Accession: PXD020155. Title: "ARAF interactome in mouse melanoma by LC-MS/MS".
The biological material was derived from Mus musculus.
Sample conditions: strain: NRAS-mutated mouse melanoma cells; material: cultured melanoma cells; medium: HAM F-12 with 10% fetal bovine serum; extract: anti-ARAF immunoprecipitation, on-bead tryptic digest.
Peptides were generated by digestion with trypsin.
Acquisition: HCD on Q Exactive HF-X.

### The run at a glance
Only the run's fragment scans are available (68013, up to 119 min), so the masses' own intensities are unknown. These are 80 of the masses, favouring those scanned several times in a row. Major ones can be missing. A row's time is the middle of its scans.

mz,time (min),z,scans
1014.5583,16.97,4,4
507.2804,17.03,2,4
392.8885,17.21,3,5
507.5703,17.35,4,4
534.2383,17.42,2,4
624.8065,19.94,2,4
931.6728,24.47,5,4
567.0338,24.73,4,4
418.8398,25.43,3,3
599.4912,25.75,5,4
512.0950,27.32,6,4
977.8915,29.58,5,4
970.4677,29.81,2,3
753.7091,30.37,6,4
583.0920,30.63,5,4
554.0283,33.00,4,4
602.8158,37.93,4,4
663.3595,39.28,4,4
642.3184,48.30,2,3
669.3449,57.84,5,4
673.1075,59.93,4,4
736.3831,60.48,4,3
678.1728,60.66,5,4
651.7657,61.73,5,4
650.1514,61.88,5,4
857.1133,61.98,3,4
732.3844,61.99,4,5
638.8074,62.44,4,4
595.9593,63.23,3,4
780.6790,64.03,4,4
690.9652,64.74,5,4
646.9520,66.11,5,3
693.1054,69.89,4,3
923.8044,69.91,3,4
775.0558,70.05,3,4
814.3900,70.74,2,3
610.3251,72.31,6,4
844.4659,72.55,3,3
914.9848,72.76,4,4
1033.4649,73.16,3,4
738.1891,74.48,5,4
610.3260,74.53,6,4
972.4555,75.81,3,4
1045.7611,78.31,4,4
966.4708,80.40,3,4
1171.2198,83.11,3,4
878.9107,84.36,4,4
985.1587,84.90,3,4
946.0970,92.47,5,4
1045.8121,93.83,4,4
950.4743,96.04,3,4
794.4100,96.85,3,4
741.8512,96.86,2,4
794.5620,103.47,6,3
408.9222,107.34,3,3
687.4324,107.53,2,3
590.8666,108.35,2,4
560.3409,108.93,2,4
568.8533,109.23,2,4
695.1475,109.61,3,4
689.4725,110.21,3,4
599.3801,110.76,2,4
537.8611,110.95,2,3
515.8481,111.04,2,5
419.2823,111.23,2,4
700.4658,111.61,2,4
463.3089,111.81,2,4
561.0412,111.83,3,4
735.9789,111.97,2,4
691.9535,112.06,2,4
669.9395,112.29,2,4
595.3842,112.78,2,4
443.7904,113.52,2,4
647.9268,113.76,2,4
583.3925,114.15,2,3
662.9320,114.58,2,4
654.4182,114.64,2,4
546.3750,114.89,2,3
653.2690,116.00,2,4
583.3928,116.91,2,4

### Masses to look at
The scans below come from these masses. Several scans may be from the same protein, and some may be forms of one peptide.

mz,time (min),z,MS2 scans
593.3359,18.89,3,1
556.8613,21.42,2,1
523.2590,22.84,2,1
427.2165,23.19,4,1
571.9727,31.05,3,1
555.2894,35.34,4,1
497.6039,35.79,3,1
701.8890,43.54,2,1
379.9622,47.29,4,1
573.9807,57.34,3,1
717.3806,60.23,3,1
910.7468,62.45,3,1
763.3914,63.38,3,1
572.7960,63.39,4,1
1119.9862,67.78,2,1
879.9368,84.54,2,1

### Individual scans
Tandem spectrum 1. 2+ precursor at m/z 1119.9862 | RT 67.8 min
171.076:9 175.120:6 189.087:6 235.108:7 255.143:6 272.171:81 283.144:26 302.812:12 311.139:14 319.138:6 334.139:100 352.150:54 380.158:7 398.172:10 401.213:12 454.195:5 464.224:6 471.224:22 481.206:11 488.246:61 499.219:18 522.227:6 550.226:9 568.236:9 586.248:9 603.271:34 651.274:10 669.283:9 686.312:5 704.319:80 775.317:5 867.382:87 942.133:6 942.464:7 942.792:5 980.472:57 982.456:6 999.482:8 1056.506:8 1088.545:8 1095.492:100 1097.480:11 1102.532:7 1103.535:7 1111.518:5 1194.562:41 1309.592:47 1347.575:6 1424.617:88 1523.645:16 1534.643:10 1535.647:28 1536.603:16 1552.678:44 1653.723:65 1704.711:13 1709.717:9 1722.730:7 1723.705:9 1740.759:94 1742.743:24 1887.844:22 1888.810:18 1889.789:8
What each peak is: 175.120: y1 +R | 272.171: y2 +P | 401.213: y3 +E | 488.246: y4 +S | 603.271: y5 +D | 704.319: y6 +T | 867.382: y7 +Y | 980.472: y8 +L | 1095.492: y9 +D | 1194.562: y10 +V | 1309.592: y11 +D | 1424.617: y12 +D | 1552.678: y13 +Q | 1653.723: y14 +T | 1740.759: y15 +S | 1887.844: y16 +F | 189.087: b2 +ST | 352.150: b3 +Y | 499.219: b4 +F | 586.248: b5 +S | 1535.647: b13 | 255.143: y2-NH3 | 471.224: y4-NH3 | 686.312: y6-H2O | 1534.643: y13-H2O | 1722.730: y15-H2O | 1723.705: y15-NH3 | 171.076: b2-H2O | 334.139: b3-H2O | 481.206: b4-H2O | 568.236: b5-H2O | 669.283: b6-H2O | 235.108: internal FS | 283.144: internal YF-CO | 311.139: internal YF | 380.158: internal YFS-H2O | 398.172: internal YFS
Best hit: STYFSTQDDVDLYTDSEPR (prob. 99%)
Source protein: Spermatogenesis-associated protein 2 (Spata2, Q8K004)

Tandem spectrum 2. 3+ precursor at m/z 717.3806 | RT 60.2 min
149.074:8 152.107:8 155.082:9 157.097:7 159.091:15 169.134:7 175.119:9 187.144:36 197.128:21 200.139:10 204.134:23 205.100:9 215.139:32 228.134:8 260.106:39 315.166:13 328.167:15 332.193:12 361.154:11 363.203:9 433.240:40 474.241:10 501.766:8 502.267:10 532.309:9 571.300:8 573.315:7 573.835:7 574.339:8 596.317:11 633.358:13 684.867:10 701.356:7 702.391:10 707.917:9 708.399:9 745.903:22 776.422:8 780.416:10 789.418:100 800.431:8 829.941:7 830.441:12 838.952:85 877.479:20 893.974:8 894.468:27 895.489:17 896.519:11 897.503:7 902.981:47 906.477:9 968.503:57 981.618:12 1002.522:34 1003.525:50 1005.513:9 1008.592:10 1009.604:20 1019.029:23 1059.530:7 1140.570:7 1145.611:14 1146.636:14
What each peak is: 204.134: y2 +GK | 332.193: y3 +Q | 433.240: y4 +T | 532.309: y5 +V | 633.358: y6 +T | 780.416: y7 +F | 877.479: y8 +P | 702.391: y12(2+) | 745.903: y13(2+) +S | 789.418: y14(2+) +S | 838.952: y15(2+) +V | 902.981: y16(2+) +Q | 968.503: y17(2+) +M | 1019.029: y18(2+) +T | 215.139: b2 +LT | 474.241: b4 +MQ | 1002.522: b18(2+) | 315.166: y3-NH3 | 1145.611: y10-NH3 | 829.941: y15-H2O(2+) | 830.441: y15-NH3(2+) | 893.974: y16-H2O(2+) | 894.468: y16-NH3(2+) | 197.128: b2-H2O | 328.167: b3-H2O | 187.144: a2 | 200.139: internal QV-CO | 228.134: internal QV | 260.106: internal MQ | 361.154: internal TMQ
Best hit: LTMQVSSLQREPFTVTQGK (prob. 99%)
Source protein: Protein DEK (Dek, Q7TNV0)

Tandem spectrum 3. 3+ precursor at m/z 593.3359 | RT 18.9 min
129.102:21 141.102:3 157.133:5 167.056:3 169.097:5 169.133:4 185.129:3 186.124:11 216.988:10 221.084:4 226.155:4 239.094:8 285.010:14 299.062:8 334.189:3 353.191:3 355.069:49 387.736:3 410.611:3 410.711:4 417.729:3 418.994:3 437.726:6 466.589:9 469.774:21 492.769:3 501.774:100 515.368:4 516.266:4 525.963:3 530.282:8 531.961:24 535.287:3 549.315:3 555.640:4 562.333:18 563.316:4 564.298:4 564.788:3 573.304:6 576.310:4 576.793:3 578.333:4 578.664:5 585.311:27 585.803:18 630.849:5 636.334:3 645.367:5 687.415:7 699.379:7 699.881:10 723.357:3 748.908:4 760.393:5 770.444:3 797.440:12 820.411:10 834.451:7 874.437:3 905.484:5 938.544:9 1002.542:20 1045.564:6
What each peak is: 535.287: y5 | 636.334: y6 +T | 723.357: y7 +S | 820.411: y8 +P | 410.711: y8(2+) | 1045.564: y10 +PK | 630.849: y12(2+) +SK | 699.379: y13(2+) +H | 748.908: y14(2+) +V | 797.440: y15(2+) +P | 531.961: y15(3+) | 555.640: y16(3+) +A | 185.129: b2 +LA | 578.333: y11-H2O(2+) | 563.316: b11-NH3(2+) | 699.881: b14-NH3(2+) | 157.133: a2
Best hit: LAPVHSKPKPSTTATSR (prob. 90%)
Source protein: Spermatogenesis-associated protein 2 (Spata2, Q8K004)
Probable co-eluting peptide: GKPAM[+15.9949]GDVLRK, 2+, precursor 594.33. Ions: 186.124: b2 | 515.368: y4 | 687.415: y6 | 834.451: y7 | 905.484: y8 | 1002.542: y9

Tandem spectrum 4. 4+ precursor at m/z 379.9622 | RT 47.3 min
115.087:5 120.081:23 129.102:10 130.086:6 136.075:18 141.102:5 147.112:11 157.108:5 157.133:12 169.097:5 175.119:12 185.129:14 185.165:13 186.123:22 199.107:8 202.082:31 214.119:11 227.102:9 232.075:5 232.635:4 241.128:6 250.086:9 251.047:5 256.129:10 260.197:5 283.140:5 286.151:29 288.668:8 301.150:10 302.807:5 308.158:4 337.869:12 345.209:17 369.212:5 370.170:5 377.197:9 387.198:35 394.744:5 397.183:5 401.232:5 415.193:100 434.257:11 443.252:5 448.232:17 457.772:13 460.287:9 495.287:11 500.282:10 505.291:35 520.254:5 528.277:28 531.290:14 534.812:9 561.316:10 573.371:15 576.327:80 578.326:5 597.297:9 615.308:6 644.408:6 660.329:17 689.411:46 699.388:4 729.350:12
What each peak is: 147.112: y1 +K | 434.257: y3 +MR | 505.291: y4 +A | 576.327: y5 +A | 288.668: y5(2+) | 689.411: y6 +L | 345.209: y6(2+) | 394.744: y7(2+) +V | 286.151: b2 +RE | 415.193: b3 +E | 528.277: b4 +L | 615.308: b5 +S | 308.158: b5(2+) | 729.350: b6 +N | 129.102: y1-H2O | 130.086: y1-NH3 | 443.252: y8-NH3(2+) | 397.183: b3-H2O | 256.129: b4-NH3(2+) | 597.297: b5-H2O | 387.198: a3 | 500.282: a4 | 157.133: internal LA-CO | 185.129: internal LA | 186.123: internal NV-CO | 202.082: internal SN | 214.119: internal NV | 283.140: internal SNV-H2O | 301.150: internal SNV
Best hit: REELSNVLAAMRK (prob. 99%)
Source protein: Large ribosomal subunit protein eL36 (Rpl36, P47964)

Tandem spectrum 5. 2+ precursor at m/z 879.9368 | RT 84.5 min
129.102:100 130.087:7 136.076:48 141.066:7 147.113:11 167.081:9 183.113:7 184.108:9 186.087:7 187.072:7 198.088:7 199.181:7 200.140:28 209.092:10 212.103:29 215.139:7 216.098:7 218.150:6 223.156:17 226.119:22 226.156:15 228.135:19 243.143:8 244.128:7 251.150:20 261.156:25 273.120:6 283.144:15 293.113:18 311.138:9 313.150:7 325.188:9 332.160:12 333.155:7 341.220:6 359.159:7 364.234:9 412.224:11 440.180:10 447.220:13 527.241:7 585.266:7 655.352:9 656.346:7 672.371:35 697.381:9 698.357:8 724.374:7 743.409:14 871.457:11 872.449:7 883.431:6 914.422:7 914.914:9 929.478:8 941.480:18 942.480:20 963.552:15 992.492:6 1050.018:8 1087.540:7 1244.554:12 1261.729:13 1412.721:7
What each peak is: nothing assigned
Best hit: no confident match

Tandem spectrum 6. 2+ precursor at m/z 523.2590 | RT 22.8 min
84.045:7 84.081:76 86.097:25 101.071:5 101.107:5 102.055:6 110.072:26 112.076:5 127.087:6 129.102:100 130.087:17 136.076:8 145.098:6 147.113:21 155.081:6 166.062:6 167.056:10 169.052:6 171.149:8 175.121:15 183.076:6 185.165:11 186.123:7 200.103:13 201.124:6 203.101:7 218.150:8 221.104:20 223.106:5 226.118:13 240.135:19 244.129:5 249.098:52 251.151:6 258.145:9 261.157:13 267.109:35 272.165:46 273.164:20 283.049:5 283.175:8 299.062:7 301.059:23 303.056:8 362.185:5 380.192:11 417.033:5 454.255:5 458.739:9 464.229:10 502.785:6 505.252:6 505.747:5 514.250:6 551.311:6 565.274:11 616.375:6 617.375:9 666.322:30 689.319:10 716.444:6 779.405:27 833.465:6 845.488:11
What each peak is: 175.121: y1 +R | 464.229: y4 +SMA | 565.274: y5 +T | 666.322: y6 +T | 779.405: y7 +L | 458.739: y8(2+) +H | 267.109: b2 +EH | 380.192: b3 +L | 249.098: b2-H2O | 362.185: b3-H2O | 102.055: a1 | 514.250: precursor-H2O(2+) | 84.045: E-H2O immonium | 86.097: L/I immonium | 110.072: H immonium
Best hit: EHLTTSMAR (prob. 99%)
Source protein: Spermatogenesis-associated protein 2 (Spata2, Q8K004)

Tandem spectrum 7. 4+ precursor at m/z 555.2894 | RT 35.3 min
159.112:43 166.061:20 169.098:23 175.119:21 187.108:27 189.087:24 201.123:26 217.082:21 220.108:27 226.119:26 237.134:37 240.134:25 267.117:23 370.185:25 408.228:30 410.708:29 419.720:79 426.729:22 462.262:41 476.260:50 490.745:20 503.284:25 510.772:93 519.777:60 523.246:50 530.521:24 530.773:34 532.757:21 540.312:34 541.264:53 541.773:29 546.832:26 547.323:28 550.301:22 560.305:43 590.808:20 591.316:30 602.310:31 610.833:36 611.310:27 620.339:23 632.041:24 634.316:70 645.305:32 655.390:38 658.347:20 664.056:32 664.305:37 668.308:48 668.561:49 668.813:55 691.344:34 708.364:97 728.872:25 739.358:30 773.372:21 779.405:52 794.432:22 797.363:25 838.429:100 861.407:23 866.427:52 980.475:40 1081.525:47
What each peak is: 408.228: y3 +FNK | 523.246: y4 +D | 708.364: y6 +GK | 779.405: y7 +A | 866.427: y8 +S | 980.475: y9 +N | 490.745: y9(2+) | 1081.525: y10 +T | 541.264: y10(2+) | 590.808: y11(2+) +V | 634.316: y12(2+) +S | 530.521: y19(4+) | 237.134: b2 +VH | 540.312: b4 +RF | 838.429: b7 +PSN | 419.720: b7(2+) | 476.260: b8(2+) +I | 519.777: b9(2+) +S | 691.344: b19(3+) | 532.757: y10-NH3(2+) | 739.358: y14-NH3(2+) | 620.339: b5-NH3 | 410.708: b7-H2O(2+) | 510.772: b9-H2O(2+) | 560.305: b10-H2O(2+) | 610.833: b11-H2O(2+) | 159.112: internal SV-CO | 169.098: internal SV-H2O | 187.108: internal SV | 201.123: internal IS | 530.773: y19(4+) isotope
Best hit: VHRFPSNISVTNSAGKDFNK (prob. 99%)
Source protein: Proline and serine-rich protein 2 (Proser2, Q8C5R2)

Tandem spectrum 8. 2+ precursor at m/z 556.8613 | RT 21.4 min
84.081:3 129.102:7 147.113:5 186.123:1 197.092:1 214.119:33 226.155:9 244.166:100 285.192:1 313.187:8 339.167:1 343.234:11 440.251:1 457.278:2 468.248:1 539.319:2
What each peak is: nothing assigned
Best hit: none found

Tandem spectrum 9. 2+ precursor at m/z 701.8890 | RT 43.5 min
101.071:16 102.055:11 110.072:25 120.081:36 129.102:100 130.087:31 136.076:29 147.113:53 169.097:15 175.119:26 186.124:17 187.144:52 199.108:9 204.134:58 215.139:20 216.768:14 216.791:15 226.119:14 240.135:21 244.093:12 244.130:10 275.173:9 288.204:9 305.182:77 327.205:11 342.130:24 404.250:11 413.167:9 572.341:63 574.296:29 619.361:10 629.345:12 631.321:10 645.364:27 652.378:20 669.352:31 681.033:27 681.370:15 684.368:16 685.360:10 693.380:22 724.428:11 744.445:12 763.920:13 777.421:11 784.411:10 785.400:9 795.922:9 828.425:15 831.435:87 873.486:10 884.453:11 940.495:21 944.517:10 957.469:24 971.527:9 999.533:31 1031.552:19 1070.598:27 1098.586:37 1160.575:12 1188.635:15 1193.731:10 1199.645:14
What each peak is: 147.113: y1 +K | 204.134: y2 +G | 305.182: y3 +T | 404.250: y4 +V | 572.341: y6 +PA | 1188.635: y11 | 215.139: b2 +TI | 619.361: b5 +TFR | 831.435: b7 +PD | 999.533: b9 +PA | 1098.586: b10 +V | 1199.645: b11 +T | 129.102: y1-H2O | 130.087: y1-NH3 | 186.124: y2-H2O | 669.352: y7-H2O | 187.144: a2 | 971.527: a9 | 1070.598: a10 | 693.380: precursor-NH3(2+) | 169.097: internal PA | 120.081: F immonium
Best hit: TITFRPDPAVTGK (prob. 99%)
Source protein: Proline and serine-rich protein 2 (Proser2, Q8C5R2)

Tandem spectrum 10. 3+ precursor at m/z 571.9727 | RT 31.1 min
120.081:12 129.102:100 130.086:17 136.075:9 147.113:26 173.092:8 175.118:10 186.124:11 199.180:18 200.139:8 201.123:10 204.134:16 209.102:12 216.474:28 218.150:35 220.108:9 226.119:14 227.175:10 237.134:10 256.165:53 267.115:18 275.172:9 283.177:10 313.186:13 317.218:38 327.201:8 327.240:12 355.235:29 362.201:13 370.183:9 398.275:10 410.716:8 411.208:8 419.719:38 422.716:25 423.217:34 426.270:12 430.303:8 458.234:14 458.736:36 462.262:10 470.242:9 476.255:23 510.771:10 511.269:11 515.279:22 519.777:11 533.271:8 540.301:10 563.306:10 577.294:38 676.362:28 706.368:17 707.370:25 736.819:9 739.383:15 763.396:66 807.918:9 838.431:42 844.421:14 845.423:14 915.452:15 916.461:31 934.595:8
Compared with scan 7, this peptide measures about 504.23 Da lighter. Shared peaks include scan 7's b2, b4, b7, b7(2+) and b9(2+). Moved by the same mass: that scan's y6 to 204.134 (y2 here), y7 to 275.172 (y3 here), y8 to 362.201 (y4 here), y10 to 577.294 (y6 here).
What each peak is: 147.113: y1 +K | 204.134: y2 +G | 275.172: y3 +A | 362.201: y4 +S | 577.294: y6 +TN | 676.362: y7 +V | 763.396: y8 +S | 739.383: y14(2+) | 807.918: y15(2+) +H | 237.134: b2 +VH | 540.301: b4 +RF | 838.431: b7 +PSN | 419.719: b7(2+) | 519.777: b9(2+) +IS | 129.102: y1-H2O | 130.086: y1-NH3 | 186.124: y2-H2O | 173.092: y4-NH3(2+) | 458.234: y5-H2O | 707.370: b6-NH3 | 410.716: b7-H2O(2+) | 411.208: b7-NH3(2+) | 510.771: b9-H2O(2+) | 511.269: b9-NH3(2+) | 120.081: F immonium
Best hit: VHRFPSNISVTNSAGK (prob. 99%)
Source protein: Proline and serine-rich protein 2 (Proser2, Q8C5R2)

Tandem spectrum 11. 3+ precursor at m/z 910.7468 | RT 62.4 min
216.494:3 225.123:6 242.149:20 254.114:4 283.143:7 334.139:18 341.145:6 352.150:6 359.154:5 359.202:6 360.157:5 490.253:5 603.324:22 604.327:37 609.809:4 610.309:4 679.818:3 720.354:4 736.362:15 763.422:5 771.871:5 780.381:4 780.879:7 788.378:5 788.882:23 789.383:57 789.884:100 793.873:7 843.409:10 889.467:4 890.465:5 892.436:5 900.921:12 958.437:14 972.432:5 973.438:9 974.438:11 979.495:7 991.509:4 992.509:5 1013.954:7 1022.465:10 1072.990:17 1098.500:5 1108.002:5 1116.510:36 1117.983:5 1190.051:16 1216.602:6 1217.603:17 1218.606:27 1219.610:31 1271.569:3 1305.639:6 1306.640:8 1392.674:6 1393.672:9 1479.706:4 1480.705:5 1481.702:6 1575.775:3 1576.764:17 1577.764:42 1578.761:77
Against scan 1, the neutral mass is about 491.26 Da heavier. The peaks in common include scan 1's b3. Moved by the same mass: scan 1's y2 to 763.422 (y6 here), y4 to 979.495 (y8 here).
What each peak is: 763.422: y6 | 979.495: y8 +SE | 490.253: y8(2+) | 679.818: y11(2+) +YTD | 736.362: y12(2+) +L | 793.873: y13(2+) +D | 843.409: y14(2+) +V | 900.921: y15(2+) +D | 958.437: y16(2+) +D | 1022.465: y17(2+) +Q | 1072.990: y18(2+) +T | 1116.510: y19(2+) +S | 1190.051: y20(2+) +F | 1271.569: y21(2+) +Y | 352.150: b3 +STY | 1013.954: y17-NH3(2+) | 1108.002: y19-NH3(2+) | 334.139: b3-H2O
Best hit: STYFSTQDDVDLYTDSEPRATYR (prob. 99%)
Source protein: Spermatogenesis-associated protein 2 (Spata2, Q8K004)

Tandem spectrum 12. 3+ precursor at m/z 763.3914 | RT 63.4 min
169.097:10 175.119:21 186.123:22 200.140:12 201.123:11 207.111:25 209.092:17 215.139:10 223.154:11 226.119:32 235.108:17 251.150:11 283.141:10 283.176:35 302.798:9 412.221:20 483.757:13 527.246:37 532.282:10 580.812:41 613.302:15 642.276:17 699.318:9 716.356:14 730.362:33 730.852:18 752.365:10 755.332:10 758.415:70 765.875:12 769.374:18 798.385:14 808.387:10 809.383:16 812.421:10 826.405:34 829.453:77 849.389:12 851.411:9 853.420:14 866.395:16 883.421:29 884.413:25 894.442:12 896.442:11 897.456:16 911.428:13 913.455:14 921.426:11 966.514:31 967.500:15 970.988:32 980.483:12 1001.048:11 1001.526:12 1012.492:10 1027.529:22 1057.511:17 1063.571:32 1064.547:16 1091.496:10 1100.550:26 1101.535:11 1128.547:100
What each peak is: 175.119: y1 +R | 758.415: y8 | 829.453: y9 +A | 966.514: y10 +H | 483.757: y10(2+) | 1063.571: y11 +P | 532.282: y11(2+) | 580.812: y12(2+) +P | 970.988: y19(2+) | 1027.529: y20(2+) +I | 235.108: b2 +AY | 853.420: b7 | 1057.511: b9 +FG | 1128.547: b10 +A | 613.302: b11(2+) +P | 730.362: b13(2+) +PH | 765.875: b14(2+) +A | 851.411: b17(2+) +GGG | 812.421: y9-NH3 | 1100.550: y21-NH3(2+) | 207.111: a2 | 169.097: internal AP | 226.119: internal GAP
Best hit: AYIDSFRFGAPPHAGGGIGLER (prob. 99%)
Source protein: Aspartate--tRNA ligase, cytoplasmic (Dars1, Q922B2)

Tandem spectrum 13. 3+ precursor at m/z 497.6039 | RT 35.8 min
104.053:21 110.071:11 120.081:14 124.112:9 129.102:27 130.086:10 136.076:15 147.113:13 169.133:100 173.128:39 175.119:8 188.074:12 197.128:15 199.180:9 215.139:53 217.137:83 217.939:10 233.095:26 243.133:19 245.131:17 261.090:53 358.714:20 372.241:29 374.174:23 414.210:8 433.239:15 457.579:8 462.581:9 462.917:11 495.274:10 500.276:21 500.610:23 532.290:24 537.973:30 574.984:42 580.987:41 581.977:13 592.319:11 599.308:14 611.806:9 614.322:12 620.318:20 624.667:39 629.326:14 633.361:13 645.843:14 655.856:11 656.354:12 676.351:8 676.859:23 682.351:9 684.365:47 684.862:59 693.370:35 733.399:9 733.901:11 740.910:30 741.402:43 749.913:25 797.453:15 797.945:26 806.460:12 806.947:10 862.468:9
What each peak is: 147.113: y1 +K | 433.239: y4 +TQG | 633.361: y6 +TV | 645.843: y11(2+) | 614.322: b5 | 129.102: y1-H2O | 130.086: y1-NH3 | 693.370: b6-H2O | 173.128: a2 | 120.081: F immonium
Best hit: SLQREPFTVTQGK (prob. 75%); or anything else (prob. 25%)
Source protein: Protein DEK (Dek, Q7TNV0), if the peptide is right

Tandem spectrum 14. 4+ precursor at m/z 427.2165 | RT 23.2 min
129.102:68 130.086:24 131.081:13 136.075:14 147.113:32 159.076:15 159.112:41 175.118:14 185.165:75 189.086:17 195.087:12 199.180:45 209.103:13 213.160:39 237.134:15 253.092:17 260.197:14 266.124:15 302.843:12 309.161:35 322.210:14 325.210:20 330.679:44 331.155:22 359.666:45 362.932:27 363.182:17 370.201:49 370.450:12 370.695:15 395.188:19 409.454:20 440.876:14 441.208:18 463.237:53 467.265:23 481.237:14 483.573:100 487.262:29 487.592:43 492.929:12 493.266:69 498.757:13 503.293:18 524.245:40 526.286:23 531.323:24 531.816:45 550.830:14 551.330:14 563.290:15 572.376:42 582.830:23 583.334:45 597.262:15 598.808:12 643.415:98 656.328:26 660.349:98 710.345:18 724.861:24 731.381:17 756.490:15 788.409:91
What each peak is: 147.113: y1 +K | 660.349: y5 | 330.679: y5(2+) | 731.381: y6 +A | 788.409: y7 +G | 463.237: y8(2+) +H | 309.161: y8(3+) | 498.757: y9(2+) +A | 598.808: y11(2+) +SL | 656.328: y12(2+) +D | 724.861: y13(2+) +H | 483.573: y13(3+) | 362.932: y13(4+) | 409.454: y15(4+) +SV | 159.076: b2 +AS | 597.262: b6 | 710.345: b7 +L | 129.102: y1-H2O | 130.086: y1-NH3 | 131.081: a2 | 266.124: internal AHG | 363.182: y13(4+) isotope
Best hit: ASVHDSLAHGAPMREK (prob. 99%)
Source protein: Spermatogenesis-associated protein 2 (Spata2, Q8K004)

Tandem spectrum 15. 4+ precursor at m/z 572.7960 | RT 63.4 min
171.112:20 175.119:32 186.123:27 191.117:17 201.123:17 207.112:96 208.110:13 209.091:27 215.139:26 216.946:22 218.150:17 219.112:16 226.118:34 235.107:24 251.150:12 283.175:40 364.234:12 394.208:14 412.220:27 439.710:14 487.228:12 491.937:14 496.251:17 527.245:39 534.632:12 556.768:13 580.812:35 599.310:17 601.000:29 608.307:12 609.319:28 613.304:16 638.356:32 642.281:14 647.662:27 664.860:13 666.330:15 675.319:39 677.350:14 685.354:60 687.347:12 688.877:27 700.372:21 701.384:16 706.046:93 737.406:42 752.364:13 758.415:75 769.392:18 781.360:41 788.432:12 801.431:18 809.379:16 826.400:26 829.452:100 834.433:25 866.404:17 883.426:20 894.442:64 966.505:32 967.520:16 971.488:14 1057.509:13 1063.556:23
Same neutral mass as scan 12, in a different charge state and at about the same time. Shared peaks include that scan's b9, b11(2+), y1, y8, y9, y10, y11 and y12(2+).
What each peak is: 175.119: y1 +R | 758.415: y8 | 829.452: y9 +A | 966.505: y10 +H | 1063.556: y11 +P | 580.812: y12(2+) +P | 609.319: y18(3+) | 647.662: y19(3+) +D | 685.354: y20(3+) +I | 235.107: b2 +AY | 1057.509: b9 | 613.304: b11(2+) +AP | 207.112: a2 | 226.118: internal GAP
Best hit: AYIDSFRFGAPPHAGGGIGLER (prob. 99%)
Source protein: Aspartate--tRNA ligase, cytoplasmic (Dars1, Q922B2)

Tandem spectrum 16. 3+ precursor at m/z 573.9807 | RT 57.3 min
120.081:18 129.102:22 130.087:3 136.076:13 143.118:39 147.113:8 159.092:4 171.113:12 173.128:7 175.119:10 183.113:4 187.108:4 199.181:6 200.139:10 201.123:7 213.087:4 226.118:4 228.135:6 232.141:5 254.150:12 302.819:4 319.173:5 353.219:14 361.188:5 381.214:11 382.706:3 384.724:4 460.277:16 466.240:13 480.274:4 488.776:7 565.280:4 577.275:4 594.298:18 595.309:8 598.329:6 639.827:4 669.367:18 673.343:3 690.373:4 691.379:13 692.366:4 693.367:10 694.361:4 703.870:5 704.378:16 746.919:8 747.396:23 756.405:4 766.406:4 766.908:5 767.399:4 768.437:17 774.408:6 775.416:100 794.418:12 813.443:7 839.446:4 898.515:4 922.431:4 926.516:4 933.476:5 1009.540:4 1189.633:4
What each peak is: 175.119: y1 +R | 232.141: y2 +G | 319.173: y3 +S | 466.240: y4 +F | 594.298: y5 +Q | 693.367: y6 +V | 794.418: y7 +T | 1189.633: y11 | 775.416: y14(2+) +GFR | 171.113: b2 +AV | 228.135: b3 +G | 756.405: b7 | 813.443: b8 +G | 926.516: b9 +I | 577.275: y5-NH3 | 766.406: y14-H2O(2+) | 766.908: y14-NH3(2+) | 143.118: a2 | 200.139: a3 | 173.128: internal TV-CO | 183.113: internal TV-H2O | 201.123: internal TV | 226.118: internal PQ | 120.081: F immonium
Best hit: AVGFRPQGITVQFSGR (prob. 99%)
Source protein: Proline and serine-rich protein 2 (Proser2, Q8C5R2)

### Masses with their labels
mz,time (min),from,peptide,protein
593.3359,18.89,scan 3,LAPVHSKPKPSTTATSR,Spata2
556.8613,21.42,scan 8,no label,-
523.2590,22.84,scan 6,EHLTTSMAR,Spata2
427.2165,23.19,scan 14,ASVHDSLAHGAPMREK,Spata2
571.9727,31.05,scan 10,VHRFPSNISVTNSAGK,Proser2
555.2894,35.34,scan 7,VHRFPSNISVTNSAGKDFNK,Proser2
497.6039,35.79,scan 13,SLQREPFTVTQGK (uncertain),"Dek, if the peptide is right"
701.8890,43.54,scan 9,TITFRPDPAVTGK,Proser2
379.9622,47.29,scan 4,REELSNVLAAMRK,Rpl36
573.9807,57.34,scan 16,AVGFRPQGITVQFSGR,Proser2
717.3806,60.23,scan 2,LTMQVSSLQREPFTVTQGK,Dek
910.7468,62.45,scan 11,STYFSTQDDVDLYTDSEPRATYR,Spata2
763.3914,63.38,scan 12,AYIDSFRFGAPPHAGGGIGLER,Dars1
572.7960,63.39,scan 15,AYIDSFRFGAPPHAGGGIGLER,Dars1
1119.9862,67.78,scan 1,STYFSTQDDVDLYTDSEPR,Spata2
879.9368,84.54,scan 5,no label,-

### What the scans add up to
- Scans 1, 3, 6, 11 and 14: 5 peptides of Spermatogenesis-associated protein 2 (Spata2, Q8K004). These scans cover residues 213-221, 320-342, 411-426 and 438-454 of its 515 residues.
- Scans 7, 9, 10 and 16: 4 peptides of Proline and serine-rich protein 2 (Proser2, Q8C5R2). These scans cover residues 261-280, 392-404 and 435-450 of its 471 residues.